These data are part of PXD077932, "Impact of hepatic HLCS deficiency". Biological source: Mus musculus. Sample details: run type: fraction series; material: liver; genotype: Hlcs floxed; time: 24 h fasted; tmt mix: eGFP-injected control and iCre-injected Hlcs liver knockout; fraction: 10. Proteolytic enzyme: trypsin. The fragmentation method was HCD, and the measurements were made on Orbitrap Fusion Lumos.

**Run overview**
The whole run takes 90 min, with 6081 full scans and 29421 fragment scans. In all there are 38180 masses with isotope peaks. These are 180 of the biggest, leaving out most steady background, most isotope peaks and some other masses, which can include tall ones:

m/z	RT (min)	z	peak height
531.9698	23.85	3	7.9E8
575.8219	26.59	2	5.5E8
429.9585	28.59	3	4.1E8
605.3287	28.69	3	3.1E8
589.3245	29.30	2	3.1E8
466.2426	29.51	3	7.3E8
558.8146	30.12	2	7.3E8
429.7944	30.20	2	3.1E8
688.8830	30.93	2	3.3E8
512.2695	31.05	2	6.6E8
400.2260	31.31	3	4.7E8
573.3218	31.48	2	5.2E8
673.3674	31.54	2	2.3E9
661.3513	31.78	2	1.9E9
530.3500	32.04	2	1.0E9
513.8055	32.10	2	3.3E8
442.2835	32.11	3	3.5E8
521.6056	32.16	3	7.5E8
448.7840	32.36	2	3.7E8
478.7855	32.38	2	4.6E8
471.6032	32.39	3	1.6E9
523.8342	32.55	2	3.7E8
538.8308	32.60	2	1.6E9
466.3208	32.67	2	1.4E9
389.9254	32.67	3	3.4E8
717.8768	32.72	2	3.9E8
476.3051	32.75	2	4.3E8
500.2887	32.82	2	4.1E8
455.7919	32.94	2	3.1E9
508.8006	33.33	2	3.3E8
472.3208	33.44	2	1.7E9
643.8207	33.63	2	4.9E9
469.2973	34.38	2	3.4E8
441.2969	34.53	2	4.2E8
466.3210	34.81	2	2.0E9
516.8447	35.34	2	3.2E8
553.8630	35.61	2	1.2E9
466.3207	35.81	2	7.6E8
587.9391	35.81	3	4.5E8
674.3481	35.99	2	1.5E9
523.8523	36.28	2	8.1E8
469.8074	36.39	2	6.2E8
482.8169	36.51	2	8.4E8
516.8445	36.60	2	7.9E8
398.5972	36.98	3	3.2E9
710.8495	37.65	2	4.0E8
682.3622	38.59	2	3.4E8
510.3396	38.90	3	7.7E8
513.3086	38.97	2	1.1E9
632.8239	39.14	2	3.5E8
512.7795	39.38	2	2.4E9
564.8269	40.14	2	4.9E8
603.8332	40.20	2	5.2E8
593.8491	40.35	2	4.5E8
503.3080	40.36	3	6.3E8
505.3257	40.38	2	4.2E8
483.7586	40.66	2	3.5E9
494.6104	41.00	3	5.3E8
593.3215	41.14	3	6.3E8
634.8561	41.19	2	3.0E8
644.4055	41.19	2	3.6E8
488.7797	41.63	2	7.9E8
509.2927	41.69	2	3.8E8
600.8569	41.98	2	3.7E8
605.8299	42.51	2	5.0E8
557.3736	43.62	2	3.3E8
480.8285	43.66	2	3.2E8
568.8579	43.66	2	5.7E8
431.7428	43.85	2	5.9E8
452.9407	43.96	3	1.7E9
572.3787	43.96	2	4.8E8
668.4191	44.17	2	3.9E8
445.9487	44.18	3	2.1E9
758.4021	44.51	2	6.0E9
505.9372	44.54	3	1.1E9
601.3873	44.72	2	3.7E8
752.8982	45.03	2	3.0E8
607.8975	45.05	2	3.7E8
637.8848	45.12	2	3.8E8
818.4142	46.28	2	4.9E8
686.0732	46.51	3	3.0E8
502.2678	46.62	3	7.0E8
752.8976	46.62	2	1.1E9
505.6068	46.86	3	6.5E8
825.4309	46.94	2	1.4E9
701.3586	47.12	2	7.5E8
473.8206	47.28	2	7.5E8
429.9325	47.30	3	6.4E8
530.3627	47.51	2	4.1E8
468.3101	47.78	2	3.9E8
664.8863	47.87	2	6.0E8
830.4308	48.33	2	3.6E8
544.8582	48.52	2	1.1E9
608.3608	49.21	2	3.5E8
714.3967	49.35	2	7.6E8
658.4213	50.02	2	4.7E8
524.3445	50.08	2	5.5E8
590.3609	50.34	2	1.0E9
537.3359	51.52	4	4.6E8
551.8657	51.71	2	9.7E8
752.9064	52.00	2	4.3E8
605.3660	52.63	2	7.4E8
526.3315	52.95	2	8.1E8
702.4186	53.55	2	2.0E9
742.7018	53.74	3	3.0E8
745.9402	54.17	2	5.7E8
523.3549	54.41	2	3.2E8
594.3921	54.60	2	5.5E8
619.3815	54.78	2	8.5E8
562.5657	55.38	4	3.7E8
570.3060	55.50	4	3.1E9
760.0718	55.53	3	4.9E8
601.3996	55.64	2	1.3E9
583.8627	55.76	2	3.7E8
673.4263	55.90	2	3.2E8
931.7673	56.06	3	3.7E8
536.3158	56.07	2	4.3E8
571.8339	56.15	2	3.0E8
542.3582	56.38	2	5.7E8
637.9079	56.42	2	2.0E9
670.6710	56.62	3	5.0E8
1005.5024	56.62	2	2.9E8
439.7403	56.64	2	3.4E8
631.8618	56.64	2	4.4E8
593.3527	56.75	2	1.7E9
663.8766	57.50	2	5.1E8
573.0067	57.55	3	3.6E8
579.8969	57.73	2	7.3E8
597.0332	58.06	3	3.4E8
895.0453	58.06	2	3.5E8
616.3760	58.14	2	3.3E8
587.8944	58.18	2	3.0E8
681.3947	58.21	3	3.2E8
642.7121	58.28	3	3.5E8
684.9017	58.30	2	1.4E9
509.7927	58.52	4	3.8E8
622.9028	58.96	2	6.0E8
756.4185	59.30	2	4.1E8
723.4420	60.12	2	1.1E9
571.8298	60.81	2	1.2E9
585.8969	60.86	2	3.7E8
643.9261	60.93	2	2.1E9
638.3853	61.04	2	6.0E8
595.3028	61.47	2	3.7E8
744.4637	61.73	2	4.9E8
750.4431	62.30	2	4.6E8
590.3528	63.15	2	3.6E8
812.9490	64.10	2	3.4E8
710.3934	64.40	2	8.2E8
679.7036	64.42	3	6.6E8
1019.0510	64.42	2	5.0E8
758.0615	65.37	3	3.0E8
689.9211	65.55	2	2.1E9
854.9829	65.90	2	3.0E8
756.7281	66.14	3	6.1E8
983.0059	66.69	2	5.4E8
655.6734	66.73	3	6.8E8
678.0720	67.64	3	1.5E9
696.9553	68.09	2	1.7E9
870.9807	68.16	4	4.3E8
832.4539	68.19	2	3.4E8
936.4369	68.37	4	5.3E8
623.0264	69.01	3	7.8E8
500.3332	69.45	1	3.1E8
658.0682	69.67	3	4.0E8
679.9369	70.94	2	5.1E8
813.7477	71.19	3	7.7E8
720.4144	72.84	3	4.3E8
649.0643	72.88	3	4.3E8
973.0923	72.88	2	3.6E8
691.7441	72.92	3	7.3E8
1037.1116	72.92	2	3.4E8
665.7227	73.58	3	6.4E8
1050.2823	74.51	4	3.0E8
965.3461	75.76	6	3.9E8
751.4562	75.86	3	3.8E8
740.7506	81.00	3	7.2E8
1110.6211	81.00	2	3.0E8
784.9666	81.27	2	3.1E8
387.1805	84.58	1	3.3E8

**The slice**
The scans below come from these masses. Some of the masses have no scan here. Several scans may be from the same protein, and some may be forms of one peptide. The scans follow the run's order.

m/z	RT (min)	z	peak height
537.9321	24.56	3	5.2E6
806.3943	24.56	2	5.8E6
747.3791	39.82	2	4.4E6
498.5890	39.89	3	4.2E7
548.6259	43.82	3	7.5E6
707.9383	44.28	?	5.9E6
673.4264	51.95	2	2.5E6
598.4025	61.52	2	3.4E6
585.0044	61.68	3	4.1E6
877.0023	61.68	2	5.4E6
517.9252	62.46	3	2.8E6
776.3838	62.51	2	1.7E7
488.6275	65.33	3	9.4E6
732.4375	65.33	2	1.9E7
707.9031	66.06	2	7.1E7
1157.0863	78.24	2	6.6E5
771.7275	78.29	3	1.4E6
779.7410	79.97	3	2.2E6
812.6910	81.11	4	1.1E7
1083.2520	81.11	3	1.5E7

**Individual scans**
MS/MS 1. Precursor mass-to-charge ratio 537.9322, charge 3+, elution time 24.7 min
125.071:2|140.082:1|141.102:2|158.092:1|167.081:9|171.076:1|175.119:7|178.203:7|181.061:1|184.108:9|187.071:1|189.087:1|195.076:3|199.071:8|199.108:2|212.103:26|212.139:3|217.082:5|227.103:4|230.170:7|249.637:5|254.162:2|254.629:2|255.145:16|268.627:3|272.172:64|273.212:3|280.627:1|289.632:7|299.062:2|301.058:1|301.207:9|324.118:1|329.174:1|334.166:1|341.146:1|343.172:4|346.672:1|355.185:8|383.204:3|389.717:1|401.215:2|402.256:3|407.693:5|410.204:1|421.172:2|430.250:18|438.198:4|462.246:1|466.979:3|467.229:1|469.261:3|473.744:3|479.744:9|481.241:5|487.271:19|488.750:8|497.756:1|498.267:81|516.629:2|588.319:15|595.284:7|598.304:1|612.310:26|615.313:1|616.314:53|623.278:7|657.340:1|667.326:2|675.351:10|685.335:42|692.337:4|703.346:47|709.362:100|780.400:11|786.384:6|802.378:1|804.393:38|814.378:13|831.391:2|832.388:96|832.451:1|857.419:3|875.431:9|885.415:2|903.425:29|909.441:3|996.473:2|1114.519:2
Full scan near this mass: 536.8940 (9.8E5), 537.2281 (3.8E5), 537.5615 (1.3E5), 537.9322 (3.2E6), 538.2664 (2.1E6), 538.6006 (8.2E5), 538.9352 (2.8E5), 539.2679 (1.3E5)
Match: [TMT6plex]-AEGESEAPNPEPR, secure
Assignments: y1-NH3 (158.092), y1 (175.119), internal PN-CO (184.108), internal EG (187.071), internal ES-CO (189.087), internal ES-H2O (199.071), internal PE-CO (199.108), internal PN (212.103), internal ES (217.082), internal PE (227.103), whole tag (230.170), y4 2+ (249.637), y2-H2O (254.162), y2-NH3 (255.145), y2 (272.172), a1 (273.212), b1 (301.207), internal NPE (341.146), y6-NH3 2+ (346.672), y6 2+ (355.185), y3-H2O (383.204), y3 (401.215), a2 (402.256), b2 (430.250), internal PNPE (438.198), b3-H2O (469.261), y4-NH3 (481.241), b3 (487.271), y4 (498.267), a4 (588.319), y5-NH3 (595.284), b4-H2O (598.304), y5 (612.310), b4 (616.314), a5 (675.351), b5-H2O (685.335), y6-NH3 (692.337), b5 (703.346), y6 (709.362), y7 (780.400), a6 (804.393), b6-H2O (814.378), b6 (832.388), a7 (875.431), b7-H2O (885.415), b7 (903.425), y8 (909.441), y9 (996.473), b9 (1114.519)

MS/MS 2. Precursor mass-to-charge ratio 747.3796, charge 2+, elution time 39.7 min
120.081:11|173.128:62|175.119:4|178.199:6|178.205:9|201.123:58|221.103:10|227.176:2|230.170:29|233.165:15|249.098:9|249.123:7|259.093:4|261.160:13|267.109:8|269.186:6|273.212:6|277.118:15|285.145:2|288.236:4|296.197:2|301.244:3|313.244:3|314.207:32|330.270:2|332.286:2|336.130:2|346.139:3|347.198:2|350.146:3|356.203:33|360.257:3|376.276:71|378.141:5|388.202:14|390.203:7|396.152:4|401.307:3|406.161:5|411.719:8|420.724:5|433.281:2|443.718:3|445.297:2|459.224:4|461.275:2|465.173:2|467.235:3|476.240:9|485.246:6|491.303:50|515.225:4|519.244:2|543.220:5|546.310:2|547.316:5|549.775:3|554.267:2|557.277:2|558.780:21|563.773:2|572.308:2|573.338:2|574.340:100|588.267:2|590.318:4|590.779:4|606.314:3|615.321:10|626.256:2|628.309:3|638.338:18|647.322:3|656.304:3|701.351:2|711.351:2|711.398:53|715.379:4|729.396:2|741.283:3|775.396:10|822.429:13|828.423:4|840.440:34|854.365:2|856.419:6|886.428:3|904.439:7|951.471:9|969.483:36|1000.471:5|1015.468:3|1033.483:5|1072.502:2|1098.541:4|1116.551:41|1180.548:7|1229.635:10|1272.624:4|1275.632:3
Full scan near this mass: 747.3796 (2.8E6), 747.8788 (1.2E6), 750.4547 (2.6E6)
Match: SIIFEEHM[Oxidation]DK[TMT6plex], secure
Assignments: imm F (120.081), a2 (173.128), b2 (201.123), whole tag (230.170), b3-H2O (296.197), b3 (314.207), y1 (376.276), internal EEH-H2O (378.141), internal IFE (390.203), internal EEH (396.152), internal FEE (406.161), a4 (433.281), y5-H2O 2+ (443.718), b4 (461.275), y2 (491.303), internal IFEE (519.244), internal FEEH (543.220), y7-CH4SO 2+ (558.780), b5-H2O (572.308), y3-CH4SO (574.340), b5 (590.318), y7 2+ (590.779), y8-CH4SO 2+ (615.321), y3 (638.338), y8 2+ (647.322), b6-H2O (701.351), y4-CH4SO (711.398), p-CH4SO 2+ (715.379), y4 (775.396), a7 (828.423), y5-CH4SO (840.440), b7 (856.419), y5-H2O (886.428), y5 (904.439), y6-CH4SO (969.483), y6-H2O (1015.468), y6 (1033.483), y7-CH4SO (1116.551), y7 (1180.548), y8-CH4SO (1229.635), y8-H2O (1275.632)

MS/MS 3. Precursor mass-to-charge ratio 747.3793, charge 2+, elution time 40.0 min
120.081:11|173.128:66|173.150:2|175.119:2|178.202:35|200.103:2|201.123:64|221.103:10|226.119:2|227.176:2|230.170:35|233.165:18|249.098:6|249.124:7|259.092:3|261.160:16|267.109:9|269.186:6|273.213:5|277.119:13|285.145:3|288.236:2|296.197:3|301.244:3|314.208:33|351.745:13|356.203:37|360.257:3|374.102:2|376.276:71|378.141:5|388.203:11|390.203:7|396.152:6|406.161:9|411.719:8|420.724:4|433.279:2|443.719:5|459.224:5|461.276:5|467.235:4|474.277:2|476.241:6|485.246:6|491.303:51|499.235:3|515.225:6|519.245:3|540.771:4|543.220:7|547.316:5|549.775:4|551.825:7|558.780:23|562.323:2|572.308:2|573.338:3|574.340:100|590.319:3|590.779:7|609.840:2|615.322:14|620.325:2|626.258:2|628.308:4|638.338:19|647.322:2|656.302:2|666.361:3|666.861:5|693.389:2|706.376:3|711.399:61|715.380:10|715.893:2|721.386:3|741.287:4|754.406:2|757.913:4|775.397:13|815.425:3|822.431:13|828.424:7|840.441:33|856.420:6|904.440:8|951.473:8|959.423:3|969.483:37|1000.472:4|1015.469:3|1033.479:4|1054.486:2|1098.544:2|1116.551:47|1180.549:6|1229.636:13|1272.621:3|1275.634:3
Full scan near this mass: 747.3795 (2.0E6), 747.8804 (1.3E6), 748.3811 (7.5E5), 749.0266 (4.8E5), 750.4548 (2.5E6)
Same precursor as scan 2 and at about the same time. The peaks in common include scan 2's y2, y3, y4, y5, y6, y7, y7 2+ and y8 2+.
Match: SIIFEEHM[Oxidation]DK[TMT6plex], secure
Assignments: imm F (120.081), a2 (173.128), b2 (201.123), whole tag (230.170), b3-H2O (296.197), b3 (314.208), y1 (376.276), internal EEH-H2O (378.141), internal IFE (390.203), internal EEH (396.152), internal FEE (406.161), a4 (433.279), y5-H2O 2+ (443.719), b4 (461.276), y2-NH3 (474.277), y2 (491.303), internal IFEE (519.245), internal FEEH (543.220), y7-CH4SO 2+ (558.780), a5 (562.323), b5-H2O (572.308), y3-CH4SO (574.340), b5 (590.319), y7 2+ (590.779), y8-CH4SO 2+ (615.322), y3-H2O (620.325), y3 (638.338), y8 2+ (647.322), y4-CH4SO (711.399), p-CH4SO 2+ (715.380), y4 (775.397), a7 (828.424), y5-CH4SO (840.441), b7 (856.420), y5 (904.440), y6-CH4SO (969.483), y6-H2O (1015.469), y6 (1033.479), b9-CH4SO (1054.486), y7-CH4SO (1116.551), y7 (1180.549), y8-CH4SO (1229.636), y8-H2O (1275.634)

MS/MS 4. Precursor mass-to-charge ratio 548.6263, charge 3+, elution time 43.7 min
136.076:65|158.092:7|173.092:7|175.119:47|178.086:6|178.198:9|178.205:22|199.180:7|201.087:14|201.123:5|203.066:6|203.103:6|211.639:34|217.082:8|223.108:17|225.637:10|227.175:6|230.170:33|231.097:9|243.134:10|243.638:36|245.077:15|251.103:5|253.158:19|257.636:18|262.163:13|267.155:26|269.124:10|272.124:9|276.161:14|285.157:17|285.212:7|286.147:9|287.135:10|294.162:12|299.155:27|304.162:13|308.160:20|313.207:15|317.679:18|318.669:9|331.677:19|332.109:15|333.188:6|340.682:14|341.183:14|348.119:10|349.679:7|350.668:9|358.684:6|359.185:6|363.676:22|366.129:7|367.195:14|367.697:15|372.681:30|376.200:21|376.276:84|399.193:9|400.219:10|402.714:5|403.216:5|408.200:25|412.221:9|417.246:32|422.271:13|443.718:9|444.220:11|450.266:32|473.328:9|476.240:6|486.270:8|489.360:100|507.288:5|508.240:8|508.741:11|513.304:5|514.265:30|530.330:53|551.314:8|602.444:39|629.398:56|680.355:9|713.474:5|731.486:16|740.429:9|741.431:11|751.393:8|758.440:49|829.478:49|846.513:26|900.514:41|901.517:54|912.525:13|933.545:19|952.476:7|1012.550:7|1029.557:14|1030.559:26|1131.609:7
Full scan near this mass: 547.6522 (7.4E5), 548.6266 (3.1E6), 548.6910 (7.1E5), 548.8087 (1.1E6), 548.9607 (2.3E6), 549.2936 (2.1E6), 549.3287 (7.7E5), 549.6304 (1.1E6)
Match: [TMT6plex]-M[Oxidation]HTEAAEVLLER, secure
Assignments: y1-NH3 (158.092), y1 (175.119), whole tag (230.170), b2 2+ (257.636), internal EAA (272.124), y2-NH3 (287.135), b3-H2O 2+ (299.155), y2 (304.162), b3 2+ (308.160), b4-H2O 2+ (363.676), b4 2+ (372.681), b5-H2O 2+ (399.193), y3-NH3 (400.219), b5 2+ (408.200), y3 (417.246), b6 2+ (443.718), b2-CH4SO (450.266), a2 (486.270), b7 2+ (508.240), y4-NH3 (513.304), b2 (514.265), y4 (530.330), b3-CH4SO (551.314), y5 (629.398), b4-CH4SO (680.355), y6-H2O (740.429), b5-CH4SO (751.393), y6 (758.440), y7 (829.478), y8 (900.514), y9 (1029.557)

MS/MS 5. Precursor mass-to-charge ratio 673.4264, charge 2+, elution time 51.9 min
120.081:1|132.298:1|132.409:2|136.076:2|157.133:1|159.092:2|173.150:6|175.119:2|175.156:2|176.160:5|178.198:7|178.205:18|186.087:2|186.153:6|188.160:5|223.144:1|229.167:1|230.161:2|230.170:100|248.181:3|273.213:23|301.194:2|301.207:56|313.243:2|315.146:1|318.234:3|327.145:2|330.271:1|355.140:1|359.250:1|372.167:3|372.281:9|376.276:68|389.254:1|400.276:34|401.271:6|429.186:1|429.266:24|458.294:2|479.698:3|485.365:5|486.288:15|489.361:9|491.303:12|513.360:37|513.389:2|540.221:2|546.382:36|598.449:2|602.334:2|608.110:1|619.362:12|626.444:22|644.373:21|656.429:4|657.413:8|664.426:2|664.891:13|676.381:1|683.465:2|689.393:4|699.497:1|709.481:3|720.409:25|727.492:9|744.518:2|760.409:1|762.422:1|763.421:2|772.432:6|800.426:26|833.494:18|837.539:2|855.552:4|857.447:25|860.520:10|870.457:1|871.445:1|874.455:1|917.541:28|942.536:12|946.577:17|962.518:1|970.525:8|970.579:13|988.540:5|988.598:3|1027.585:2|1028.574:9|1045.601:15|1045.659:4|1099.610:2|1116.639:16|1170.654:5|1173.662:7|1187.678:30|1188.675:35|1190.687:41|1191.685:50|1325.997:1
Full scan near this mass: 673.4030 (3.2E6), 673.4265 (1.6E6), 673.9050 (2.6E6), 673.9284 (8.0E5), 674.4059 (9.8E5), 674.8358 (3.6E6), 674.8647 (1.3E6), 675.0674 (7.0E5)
Match: [TMT6plex]-AVLLTQDK[TMT6plex], secure
Assignments: whole tag (230.170), a1 (273.213), b1 (301.207), y1-NH3 (359.250), a2 (372.281), y1 (376.276), b2 (400.276), a3 (485.365), y2 (491.303), b3 (513.360), a4 (598.449), y3-NH3 (602.334), y3 (619.362), b4 (626.444), p-H2O 2+ (664.426), a5 (699.497), b5-H2O (709.481), y4 (720.409), b5 (727.492), y5 (833.494), b6-H2O (837.539), b6 (855.552), y6 (946.577), b7 (970.579)
Probable co-eluting peptide: [TMT6plex]-AQGWQGLK[TMT6plex]/2 at m/z 673.40, with b2 (429.266), b3 (486.288), y2 (489.361), y3 (546.382), b5 (800.426), b6 (857.447), y5 (860.520), y6 (917.541), b7 (970.525), y7 (1045.601)

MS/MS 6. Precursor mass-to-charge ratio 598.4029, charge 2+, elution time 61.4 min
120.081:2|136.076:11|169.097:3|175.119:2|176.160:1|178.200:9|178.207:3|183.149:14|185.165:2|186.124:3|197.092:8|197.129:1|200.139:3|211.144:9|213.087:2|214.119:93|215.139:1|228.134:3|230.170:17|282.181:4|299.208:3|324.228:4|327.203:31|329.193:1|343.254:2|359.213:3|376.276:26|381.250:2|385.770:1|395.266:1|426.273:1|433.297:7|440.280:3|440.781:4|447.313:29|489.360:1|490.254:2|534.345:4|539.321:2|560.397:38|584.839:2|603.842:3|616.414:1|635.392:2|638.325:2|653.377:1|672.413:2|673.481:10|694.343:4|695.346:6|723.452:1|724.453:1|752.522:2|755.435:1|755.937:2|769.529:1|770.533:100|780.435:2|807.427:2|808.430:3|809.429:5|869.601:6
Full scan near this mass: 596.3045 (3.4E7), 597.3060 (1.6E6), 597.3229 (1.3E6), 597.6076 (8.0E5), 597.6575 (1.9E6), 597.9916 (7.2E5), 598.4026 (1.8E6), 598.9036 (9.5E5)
Match: VNIIPVIAK[TMT6plex], secure
Assignments: internal IP-CO (183.149), a2 (186.124), b2-NH3 (197.092), internal PV (197.129), internal NI-CO (200.139), internal IP (211.144), b2 (214.119), internal NI (228.134), whole tag (230.170), a3 (299.208), internal IIP (324.228), b3 (327.203), y1 (376.276), internal PVIA (381.250), y2 (447.313), y3 (560.397), y6 (869.601)

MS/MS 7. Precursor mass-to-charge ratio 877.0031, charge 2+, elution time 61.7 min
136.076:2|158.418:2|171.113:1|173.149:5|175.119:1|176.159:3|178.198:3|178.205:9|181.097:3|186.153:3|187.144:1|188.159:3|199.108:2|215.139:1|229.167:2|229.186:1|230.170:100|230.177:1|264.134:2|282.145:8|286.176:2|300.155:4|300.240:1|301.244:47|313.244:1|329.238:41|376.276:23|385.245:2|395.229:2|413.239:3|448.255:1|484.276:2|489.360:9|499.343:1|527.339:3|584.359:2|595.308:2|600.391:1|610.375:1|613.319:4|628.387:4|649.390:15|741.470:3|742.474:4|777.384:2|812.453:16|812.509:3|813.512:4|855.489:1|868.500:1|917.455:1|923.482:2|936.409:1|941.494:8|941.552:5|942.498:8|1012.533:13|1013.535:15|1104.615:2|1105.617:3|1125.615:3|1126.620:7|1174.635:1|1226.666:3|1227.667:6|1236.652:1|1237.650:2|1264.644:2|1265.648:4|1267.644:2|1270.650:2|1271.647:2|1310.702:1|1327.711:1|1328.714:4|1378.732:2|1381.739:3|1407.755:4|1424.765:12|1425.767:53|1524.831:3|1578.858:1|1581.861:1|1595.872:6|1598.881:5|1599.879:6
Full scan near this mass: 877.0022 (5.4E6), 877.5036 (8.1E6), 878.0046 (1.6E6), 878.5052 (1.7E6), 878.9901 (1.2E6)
Match: [TMT6plex]-VPTTLAEYC[Carbamidomethyl]IK[TMT6plex], secure
Assignments: imm Y (136.076), internal PT-CO (171.113), internal PT-H2O (181.097), internal TL-CO (187.144), internal PT (199.108), internal TL (215.139), whole tag (230.170), internal PTT-H2O (282.145), internal TLA (286.176), internal PTT (300.155), a1 (301.244), b1 (329.238), y1 (376.276), internal PTTL (413.239), internal PTTLA (484.276), y2 (489.360), a3 (499.343), b3 (527.339), a4 (600.391), b4-H2O (610.375), internal PTTLAE (613.319), b4 (628.387), y3 (649.390), b5 (741.470), y4 (812.453), b6 (812.509), y5-H2O (923.482), y5 (941.494), b7 (941.552), y5 13C (942.498), y6 (1012.533), y6 13C (1013.535), b8 (1104.615), y7 (1125.615), y8 (1226.666), a9 (1236.652), a9 13C (1237.650), b9 (1264.644), y9 (1327.711), y10 (1424.765)

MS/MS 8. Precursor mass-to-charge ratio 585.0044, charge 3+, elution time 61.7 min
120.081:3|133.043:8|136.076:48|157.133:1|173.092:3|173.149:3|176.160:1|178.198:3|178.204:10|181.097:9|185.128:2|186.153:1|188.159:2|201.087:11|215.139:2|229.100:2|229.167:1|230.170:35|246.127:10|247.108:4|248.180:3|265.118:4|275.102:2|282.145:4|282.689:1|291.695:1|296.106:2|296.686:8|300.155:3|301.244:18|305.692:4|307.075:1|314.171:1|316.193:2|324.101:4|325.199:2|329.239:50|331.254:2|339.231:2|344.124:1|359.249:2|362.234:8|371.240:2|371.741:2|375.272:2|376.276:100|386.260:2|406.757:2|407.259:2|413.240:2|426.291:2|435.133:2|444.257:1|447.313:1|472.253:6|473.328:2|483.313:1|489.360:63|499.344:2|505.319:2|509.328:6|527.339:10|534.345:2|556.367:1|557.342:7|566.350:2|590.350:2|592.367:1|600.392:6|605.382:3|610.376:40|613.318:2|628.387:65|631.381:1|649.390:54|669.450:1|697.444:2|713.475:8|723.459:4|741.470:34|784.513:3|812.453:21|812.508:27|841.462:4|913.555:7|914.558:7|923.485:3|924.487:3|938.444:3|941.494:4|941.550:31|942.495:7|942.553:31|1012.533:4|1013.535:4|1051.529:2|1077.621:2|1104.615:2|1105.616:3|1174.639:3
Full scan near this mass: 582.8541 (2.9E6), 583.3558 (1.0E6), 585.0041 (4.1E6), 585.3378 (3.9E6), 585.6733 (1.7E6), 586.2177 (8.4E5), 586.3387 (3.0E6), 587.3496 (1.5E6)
The same neutral mass as scan 7, in a different charge state and at about the same time. Shared peaks include that scan's b7, b8, y1, y2, y3, y4, y5 and y6.
Match: [TMT6plex]-VPTTLAEYC[Carbamidomethyl]IK[TMT6plex], secure
Assignments: imm C(cam) (133.043), imm Y (136.076), internal LA-CO (157.133), internal AE-CO (173.092), internal LA (185.128), internal AE (201.087), internal TL (215.139), whole tag (230.170), internal PTT-H2O (282.145), internal YC[Carbamidomethyl]-CO (296.106), internal PTT (300.155), a1 (301.244), internal LAE (314.171), internal YC[Carbamidomethyl] (324.101), y3 2+ (325.199), b1 (329.239), y1-NH3 (359.249), y1 (376.276), internal PTTL (413.240), b2 (426.291), y2 (489.360), a3 (499.344), b3-H2O (509.328), b3 (527.339), a4 (600.392), b4-H2O (610.376), internal PTTLAE (613.318), b4 (628.387), y3-H2O (631.381), y3 (649.390), a5 (713.475), b5-H2O (723.459), b5 (741.470), a6 (784.513), y4 (812.453), b6 (812.508), a7 (913.555), a7 13C (914.558), y5-H2O (923.485), y5-H2O 13C (924.487), y5 (941.494), b7 (941.550), b7 13C (942.553), y6 (1012.533), y6 13C (1013.535), b8 (1104.615)

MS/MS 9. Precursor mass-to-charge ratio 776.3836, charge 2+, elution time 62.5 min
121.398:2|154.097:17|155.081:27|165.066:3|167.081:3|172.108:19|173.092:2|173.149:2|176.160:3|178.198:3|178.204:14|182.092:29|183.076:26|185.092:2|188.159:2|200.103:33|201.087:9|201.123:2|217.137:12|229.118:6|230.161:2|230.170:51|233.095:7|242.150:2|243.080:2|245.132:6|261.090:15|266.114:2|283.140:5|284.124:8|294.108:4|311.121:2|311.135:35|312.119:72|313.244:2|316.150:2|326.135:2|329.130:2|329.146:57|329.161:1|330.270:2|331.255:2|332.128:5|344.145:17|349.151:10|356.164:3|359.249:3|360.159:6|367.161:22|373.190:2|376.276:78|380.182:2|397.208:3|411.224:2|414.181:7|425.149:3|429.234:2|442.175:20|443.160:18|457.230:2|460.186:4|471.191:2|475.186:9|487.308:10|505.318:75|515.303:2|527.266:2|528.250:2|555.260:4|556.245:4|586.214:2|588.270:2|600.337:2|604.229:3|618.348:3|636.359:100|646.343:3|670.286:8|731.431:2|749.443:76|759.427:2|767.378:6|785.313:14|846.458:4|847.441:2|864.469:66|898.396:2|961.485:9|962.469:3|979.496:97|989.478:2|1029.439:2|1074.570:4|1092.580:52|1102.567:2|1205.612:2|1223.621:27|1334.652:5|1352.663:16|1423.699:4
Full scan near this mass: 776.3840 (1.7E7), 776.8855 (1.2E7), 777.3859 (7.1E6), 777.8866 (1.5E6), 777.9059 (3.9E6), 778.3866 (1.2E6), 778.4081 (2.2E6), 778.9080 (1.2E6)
Match: QAEMLDDLMEK[TMT6plex], secure
Assignments: a2 (172.108), internal AE-CO (173.092), b2-H2O (182.092), b2-NH3 (183.076), b2 (200.103), internal AE (201.087), internal LD-CO (201.123), internal ML-CO (217.137), internal LD (229.118), whole tag (230.170), internal EM-CO (233.095), internal EM-H2O (243.080), internal ML (245.132), internal EM (261.090), b3-H2O (311.135), b3-NH3 (312.119), b3 (329.146), internal AEM (332.128), internal LDD (344.145), y1-NH3 (359.249), internal MLD (360.159), y1 (376.276), b4-H2O (442.175), b4-NH3 (443.160), internal LDDL (457.230), b4 (460.186), internal MLDD (475.186), y2-H2O (487.308), y2 (505.318), b5-H2O (555.260), b5-NH3 (556.245), y3-H2O (618.348), y3 (636.359), b6-H2O (670.286), y4-H2O (731.431), y4 (749.443), p-H2O 2+ (767.378), b7-H2O (785.313), y5-H2O (846.458), y5-NH3 (847.441), y5 (864.469), b8-H2O (898.396), y6-H2O (961.485), y6-NH3 (962.469), y6 (979.496), b9-H2O (1029.439), y7-H2O (1074.570), y7 (1092.580), y8-H2O (1205.612), y8 (1223.621), y9-H2O (1334.652), y9 (1352.663), y10 (1423.699)

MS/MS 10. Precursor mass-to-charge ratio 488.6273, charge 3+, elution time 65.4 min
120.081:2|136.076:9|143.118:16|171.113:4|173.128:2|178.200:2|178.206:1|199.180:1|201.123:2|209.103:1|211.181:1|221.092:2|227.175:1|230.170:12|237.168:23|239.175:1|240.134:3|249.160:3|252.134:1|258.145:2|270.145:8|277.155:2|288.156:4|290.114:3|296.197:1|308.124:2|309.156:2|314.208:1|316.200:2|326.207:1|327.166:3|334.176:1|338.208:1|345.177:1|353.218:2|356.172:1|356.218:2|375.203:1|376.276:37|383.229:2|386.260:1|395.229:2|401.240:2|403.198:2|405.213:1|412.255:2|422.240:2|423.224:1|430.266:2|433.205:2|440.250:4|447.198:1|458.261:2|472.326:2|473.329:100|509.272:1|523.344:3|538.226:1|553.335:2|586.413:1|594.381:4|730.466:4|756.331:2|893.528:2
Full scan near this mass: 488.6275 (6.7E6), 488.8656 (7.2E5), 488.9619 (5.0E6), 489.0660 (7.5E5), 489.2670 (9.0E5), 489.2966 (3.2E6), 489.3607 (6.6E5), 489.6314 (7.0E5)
Match: GLSSLLYGSIPK[TMT6plex], secure
Assignments: imm Y (136.076), a2 (143.118), b2 (171.113), internal LS-CO (173.128), internal LL-CO (199.180), internal LS (201.123), internal YG (221.092), internal LL (227.175), whole tag (230.170), y2 2+ (237.168), b3-H2O (240.134), internal LY-CO (249.160), b3 (258.145), internal LSS-H2O (270.145), internal LY (277.155), internal LSS (288.156), internal YGS-H2O (290.114), internal SLL-H2O (296.197), internal YGS (308.124), internal SLL (314.208), b4-H2O (327.166), internal LYG (334.176), b4 (345.177), y1 (376.276), internal LSSL (401.240), a5 (430.266), b5-H2O (440.250), b5 (458.261), y2 (473.329), b6-H2O (553.335), y3 (586.413), y5 (730.466), y6 (893.528)

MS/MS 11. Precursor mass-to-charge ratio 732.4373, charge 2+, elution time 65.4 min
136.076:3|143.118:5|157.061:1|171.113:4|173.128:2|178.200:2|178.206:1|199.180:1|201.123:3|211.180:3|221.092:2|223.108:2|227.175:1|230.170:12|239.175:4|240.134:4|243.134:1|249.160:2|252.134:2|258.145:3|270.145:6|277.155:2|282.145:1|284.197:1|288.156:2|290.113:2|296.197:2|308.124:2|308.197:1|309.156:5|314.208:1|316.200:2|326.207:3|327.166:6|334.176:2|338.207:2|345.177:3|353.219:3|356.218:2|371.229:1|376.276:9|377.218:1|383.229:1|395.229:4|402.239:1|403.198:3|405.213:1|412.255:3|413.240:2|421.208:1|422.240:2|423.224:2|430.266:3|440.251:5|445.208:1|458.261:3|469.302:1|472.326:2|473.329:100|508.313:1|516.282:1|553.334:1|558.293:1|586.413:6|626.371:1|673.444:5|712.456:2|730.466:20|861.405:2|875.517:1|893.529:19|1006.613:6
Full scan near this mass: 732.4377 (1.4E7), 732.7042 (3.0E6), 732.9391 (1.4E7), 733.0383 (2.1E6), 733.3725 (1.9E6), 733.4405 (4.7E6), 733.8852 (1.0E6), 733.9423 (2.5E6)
Same neutral mass as scan 10, in a different charge state and at about the same time. Recurring here: scan 10's b3, b4, b5, y1, y2, y3, y5 and y6.
Match: GLSSLLYGSIPK[TMT6plex], secure
Assignments: imm Y (136.076), a2 (143.118), b2 (171.113), internal LS-CO (173.128), internal LL-CO (199.180), internal LS (201.123), internal YG (221.092), internal LL (227.175), whole tag (230.170), b3-H2O (240.134), internal LY-CO (249.160), b3 (258.145), internal LSS-H2O (270.145), internal LY (277.155), internal LSS (288.156), internal YGS-H2O (290.113), internal SLL-H2O (296.197), internal YGS (308.124), internal SLL (314.208), b4-H2O (327.166), internal LYG (334.176), b4 (345.177), y1 (376.276), internal LYGS (421.208), a5 (430.266), b5-H2O (440.251), b5 (458.261), y2 (473.329), b6-H2O (553.334), y3 (586.413), y4 (673.444), y5-H2O (712.456), y5 (730.466), y6-H2O (875.517), y6 (893.529), y7 (1006.613)

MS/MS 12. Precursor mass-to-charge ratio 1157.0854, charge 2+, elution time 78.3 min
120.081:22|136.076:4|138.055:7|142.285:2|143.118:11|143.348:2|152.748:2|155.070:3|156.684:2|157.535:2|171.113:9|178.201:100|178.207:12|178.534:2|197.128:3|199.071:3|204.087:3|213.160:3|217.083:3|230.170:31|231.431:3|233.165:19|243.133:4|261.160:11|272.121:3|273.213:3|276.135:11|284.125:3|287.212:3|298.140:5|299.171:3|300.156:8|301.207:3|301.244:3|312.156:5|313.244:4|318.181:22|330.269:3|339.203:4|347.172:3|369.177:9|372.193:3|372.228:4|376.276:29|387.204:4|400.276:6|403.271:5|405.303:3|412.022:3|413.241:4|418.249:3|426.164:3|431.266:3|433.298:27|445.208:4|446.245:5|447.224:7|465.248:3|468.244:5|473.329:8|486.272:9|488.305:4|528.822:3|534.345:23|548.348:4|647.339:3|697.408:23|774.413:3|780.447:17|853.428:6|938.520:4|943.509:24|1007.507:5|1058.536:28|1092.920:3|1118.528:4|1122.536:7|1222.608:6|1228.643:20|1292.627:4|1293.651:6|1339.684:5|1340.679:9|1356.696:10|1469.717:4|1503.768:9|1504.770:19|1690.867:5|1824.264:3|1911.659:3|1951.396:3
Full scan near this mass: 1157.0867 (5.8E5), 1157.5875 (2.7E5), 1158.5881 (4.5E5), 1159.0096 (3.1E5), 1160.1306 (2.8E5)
Match: FIGLESVFQAVDYM[Oxidation]YTGK[TMT6plex], secure
Assignments: imm F (120.081), imm Y (136.076), whole tag (230.170), a2 (233.165), b2 (261.160), internal QAV (299.171), internal GLE (300.156), b3 (318.181), internal FQA (347.172), y1 (376.276), a4 (403.271), internal IGLE (413.241), b4 (431.266), y2 (433.298), y3 (534.345), b6 (647.339), y4 (697.408), y5-CH4SO (780.447), y6-CH4SO (943.509), y6 (1007.507), y7-CH4SO (1058.536), y7 (1122.536), y9-CH4SO (1228.643), y10-CH4SO (1356.696), y11-CH4SO (1503.768)

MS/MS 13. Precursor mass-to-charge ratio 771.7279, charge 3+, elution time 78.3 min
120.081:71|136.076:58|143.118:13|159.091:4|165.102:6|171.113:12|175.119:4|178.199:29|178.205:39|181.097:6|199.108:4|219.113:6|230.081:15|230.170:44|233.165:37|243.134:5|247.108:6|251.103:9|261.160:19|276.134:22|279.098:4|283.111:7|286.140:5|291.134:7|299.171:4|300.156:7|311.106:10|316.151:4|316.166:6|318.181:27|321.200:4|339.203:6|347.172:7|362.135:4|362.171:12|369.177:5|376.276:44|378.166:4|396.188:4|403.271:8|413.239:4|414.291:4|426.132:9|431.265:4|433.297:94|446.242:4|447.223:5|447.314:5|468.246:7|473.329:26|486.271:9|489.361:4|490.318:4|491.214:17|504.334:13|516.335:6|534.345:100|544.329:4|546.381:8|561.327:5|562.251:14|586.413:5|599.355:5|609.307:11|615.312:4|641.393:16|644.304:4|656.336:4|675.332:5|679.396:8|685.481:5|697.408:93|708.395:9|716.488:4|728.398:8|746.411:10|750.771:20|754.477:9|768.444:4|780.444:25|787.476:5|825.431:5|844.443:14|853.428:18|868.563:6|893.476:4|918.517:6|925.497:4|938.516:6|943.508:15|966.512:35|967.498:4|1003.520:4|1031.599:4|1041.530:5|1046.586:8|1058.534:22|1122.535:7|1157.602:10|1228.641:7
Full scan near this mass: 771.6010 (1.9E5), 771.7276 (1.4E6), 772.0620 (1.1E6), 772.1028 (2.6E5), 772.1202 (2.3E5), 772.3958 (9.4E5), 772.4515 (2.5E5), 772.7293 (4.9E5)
Same neutral mass as scan 12, at another charge and at about the same time. The peaks in common include that scan's b2, b3, b4, y1, y2, y3, y4 and y7.
Match: FIGLESVFQAVDYM[Oxidation]YTGK[TMT6plex], secure
Assignments: imm F (120.081), imm Y (136.076), internal IG-CO (143.118), internal IG (171.113), whole tag (230.170), a2 (233.165), internal LE (243.134), internal DY-CO (251.103), b2 (261.160), internal FQ (276.134), internal DY (279.098), internal YM[Oxidation]-CO (283.111), internal AVD (286.140), internal QAV (299.171), internal GLE (300.156), internal YM[Oxidation] (311.106), internal ESV (316.151), b3 (318.181), internal FQA (347.172), y1 (376.276), internal VDY (378.166), a4 (403.271), internal IGLE (413.239), internal DYM[Oxidation] (426.132), b4 (431.265), y2 (433.297), internal VFQA (446.242), y3-H2O (516.335), y3 (534.345), y4-H2O (679.396), y4 (697.408), b7-H2O (728.398), b7 (746.411), y5-CH4SO (780.444), y5 (844.443), b8 (893.476), y6-CH4SO (943.508), b9-H2O (1003.520), y7-CH4SO (1058.534), y7 (1122.535), y8-CH4SO (1157.602), y9-CH4SO (1228.641)

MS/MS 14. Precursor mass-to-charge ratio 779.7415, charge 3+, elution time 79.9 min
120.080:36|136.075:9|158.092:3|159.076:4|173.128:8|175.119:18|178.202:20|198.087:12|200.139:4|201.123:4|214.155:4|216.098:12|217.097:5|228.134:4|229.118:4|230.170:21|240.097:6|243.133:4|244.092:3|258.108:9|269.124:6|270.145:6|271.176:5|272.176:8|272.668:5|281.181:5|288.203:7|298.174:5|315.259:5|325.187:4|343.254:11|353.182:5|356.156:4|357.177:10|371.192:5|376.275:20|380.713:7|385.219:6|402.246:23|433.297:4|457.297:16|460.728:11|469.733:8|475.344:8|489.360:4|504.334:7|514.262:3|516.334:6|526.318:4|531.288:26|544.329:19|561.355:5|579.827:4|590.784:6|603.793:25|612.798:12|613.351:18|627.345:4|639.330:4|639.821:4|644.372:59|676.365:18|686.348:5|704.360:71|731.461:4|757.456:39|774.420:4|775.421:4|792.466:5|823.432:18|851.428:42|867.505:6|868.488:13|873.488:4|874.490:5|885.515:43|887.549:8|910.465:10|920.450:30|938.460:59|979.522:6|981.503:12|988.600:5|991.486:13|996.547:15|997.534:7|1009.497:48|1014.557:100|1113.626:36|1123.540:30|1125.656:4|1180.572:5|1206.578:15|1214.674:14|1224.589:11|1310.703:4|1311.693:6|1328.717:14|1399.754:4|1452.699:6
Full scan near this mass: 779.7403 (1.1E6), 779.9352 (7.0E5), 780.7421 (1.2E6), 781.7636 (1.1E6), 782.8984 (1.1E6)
Match: [TMT6plex]-INSC[Carbamidomethyl]FSANTVEQIIENLR, secure
Assignments: imm F (120.080), y1-NH3 (158.092), internal SA (159.076), internal TV-CO (173.128), y1 (175.119), internal NT-H2O (198.087), internal NL-CO (200.139), internal TV (201.123), internal NT (216.098), internal NL (228.134), internal VE (229.118), whole tag (230.170), internal EQ-H2O (240.097), internal IE (243.133), internal EN (244.092), internal EQ (258.108), y2-NH3 (271.176), y2 (288.203), a1 (315.259), b1 (343.254), internal EQI-H2O (353.182), internal VEQ (357.177), internal EQI (371.192), y3-NH3 (385.219), y3 (402.246), b2 (457.297), y4-NH3 (514.262), a3 (516.334), b3-H2O (526.318), y4 (531.288), b3 (544.329), y5-NH3 (627.345), y5 (644.372), a4 (676.365), b4-H2O (686.348), b4 (704.360), y6 (757.456), a5 (823.432), b5 (851.428), y7-H2O (867.505), y7-NH3 (868.488), y7 (885.515), a6 (910.465), b6-H2O (920.450), b6 (938.460), a7 (981.503), b7-H2O (991.486), y8-H2O (996.547), y8-NH3 (997.534), b7 (1009.497), y8 (1014.557), y9 (1113.626), b8 (1123.540), b9-H2O (1206.578), y10 (1214.674), b9 (1224.589), y11-H2O (1310.703), y11-NH3 (1311.693), y11 (1328.717), y12 (1399.754), b11 (1452.699)

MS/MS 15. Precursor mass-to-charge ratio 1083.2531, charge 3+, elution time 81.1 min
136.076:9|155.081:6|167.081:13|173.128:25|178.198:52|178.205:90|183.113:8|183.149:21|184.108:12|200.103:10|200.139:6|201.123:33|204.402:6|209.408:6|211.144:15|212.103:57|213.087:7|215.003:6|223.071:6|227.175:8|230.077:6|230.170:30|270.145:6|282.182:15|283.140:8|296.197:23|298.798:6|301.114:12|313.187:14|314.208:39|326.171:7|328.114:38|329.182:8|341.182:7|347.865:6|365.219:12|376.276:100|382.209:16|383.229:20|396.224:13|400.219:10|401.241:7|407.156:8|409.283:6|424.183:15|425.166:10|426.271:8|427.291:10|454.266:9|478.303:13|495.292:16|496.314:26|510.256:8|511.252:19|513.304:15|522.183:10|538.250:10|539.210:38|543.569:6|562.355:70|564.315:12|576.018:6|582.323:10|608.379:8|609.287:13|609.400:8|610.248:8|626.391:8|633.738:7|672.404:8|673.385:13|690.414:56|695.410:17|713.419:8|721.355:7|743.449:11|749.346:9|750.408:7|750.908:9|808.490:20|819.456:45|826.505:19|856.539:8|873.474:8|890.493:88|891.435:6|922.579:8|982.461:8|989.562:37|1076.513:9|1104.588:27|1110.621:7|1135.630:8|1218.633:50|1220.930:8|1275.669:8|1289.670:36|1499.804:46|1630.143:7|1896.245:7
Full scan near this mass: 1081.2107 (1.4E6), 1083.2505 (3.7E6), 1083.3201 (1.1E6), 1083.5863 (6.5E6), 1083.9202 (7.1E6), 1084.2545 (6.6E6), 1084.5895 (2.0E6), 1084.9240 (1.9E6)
Match: TVLLSIQALLSAPNPDDPLANDVAEQWK[TMT6plex], secure
Assignments: a2 (173.128), b2-H2O (183.113), internal PL-CO (183.149), internal PN-CO (184.108), internal QA (200.103), b2 (201.123), internal PL (211.144), internal PN (212.103), internal PD (213.087), internal LL (227.175), internal ND (230.077), whole tag (230.170), internal PLA (282.182), internal APN (283.140), b3-H2O (296.197), internal AND (301.114), internal IQA (313.187), b3 (314.208), internal DPL (326.171), internal PDD (328.114), internal SIQ (329.182), y1 (376.276), internal PLAN (396.224), internal SIQA (400.219), b4-H2O (409.283), internal PNPD (424.183), internal PDDP (425.166), internal IQAL (426.271), b4 (427.291), b5-H2O (496.314), internal PLAND (511.252), internal PDDPL (538.250), internal PNPDD (539.210), y2 (562.355), internal PDDPLA (609.287), b6-H2O (609.400), y3-H2O (672.404), y3-NH3 (673.385), y3 (690.414), y11 2+ (750.408), y11 2+ 13C (750.908), b8-H2O (808.490), y4 (819.456), b8 (826.505), y5-NH3 (873.474), y5 (890.493), y6 (989.562), y7 (1104.588), y8 (1218.633), y9 (1289.670), y11 (1499.804)

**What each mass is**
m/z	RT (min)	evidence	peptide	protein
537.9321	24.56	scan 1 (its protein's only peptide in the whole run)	[TMT6plex]-AEGESEAPNPEPR	Srsf4 (rests on one peptide)
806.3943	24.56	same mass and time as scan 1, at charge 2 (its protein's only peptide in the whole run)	[TMT6plex]-AEGESEAPNPEPR	Srsf4 (rests on one peptide)
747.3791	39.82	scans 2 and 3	SIIFEEHM[Oxidation]DK[TMT6plex]	Hibch
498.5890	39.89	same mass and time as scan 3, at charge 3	SIIFEEHM[Oxidation]DK[TMT6plex]	Hibch
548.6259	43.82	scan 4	[TMT6plex]-M[Oxidation]HTEAAEVLLER	Hibch
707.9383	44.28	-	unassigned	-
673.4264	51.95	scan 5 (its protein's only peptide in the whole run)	[TMT6plex]-AVLLTQDK[TMT6plex]	Thumpd3 (rests on one peptide)
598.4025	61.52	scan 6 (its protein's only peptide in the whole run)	VNIIPVIAK[TMT6plex]	Septin6 (or a close relative) (rests on one peptide)
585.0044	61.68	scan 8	[TMT6plex]-VPTTLAEYC[Carbamidomethyl]IK[TMT6plex]	Ube2r2
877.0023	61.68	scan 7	[TMT6plex]-VPTTLAEYC[Carbamidomethyl]IK[TMT6plex]	Ube2r2
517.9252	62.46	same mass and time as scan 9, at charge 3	QAEMLDDLMEK[TMT6plex]	Ak2
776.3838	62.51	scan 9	QAEMLDDLMEK[TMT6plex]	Ak2
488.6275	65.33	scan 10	GLSSLLYGSIPK[TMT6plex]	Slc25a1
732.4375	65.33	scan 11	GLSSLLYGSIPK[TMT6plex]	Slc25a1
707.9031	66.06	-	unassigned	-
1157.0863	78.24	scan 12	FIGLESVFQAVDYM[Oxidation]YTGK[TMT6plex]	Ptgr3
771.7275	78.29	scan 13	FIGLESVFQAVDYM[Oxidation]YTGK[TMT6plex]	Ptgr3
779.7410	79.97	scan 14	[TMT6plex]-INSC[Carbamidomethyl]FSANTVEQIIENLR	Hibch
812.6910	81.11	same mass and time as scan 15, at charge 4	TVLLSIQALLSAPNPDDPLANDVAEQWK[TMT6plex]	Ube2n
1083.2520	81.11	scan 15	TVLLSIQALLSAPNPDDPLANDVAEQWK[TMT6plex]	Ube2n

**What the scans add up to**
- Scans 2, 3, 4 and 14: 3 peptides of 3-hydroxyisobutyryl-CoA hydrolase, mitochondrial (Hibch, Q8QZS1). These scans cover residues 30-41 and 257-284 of its 385 residues.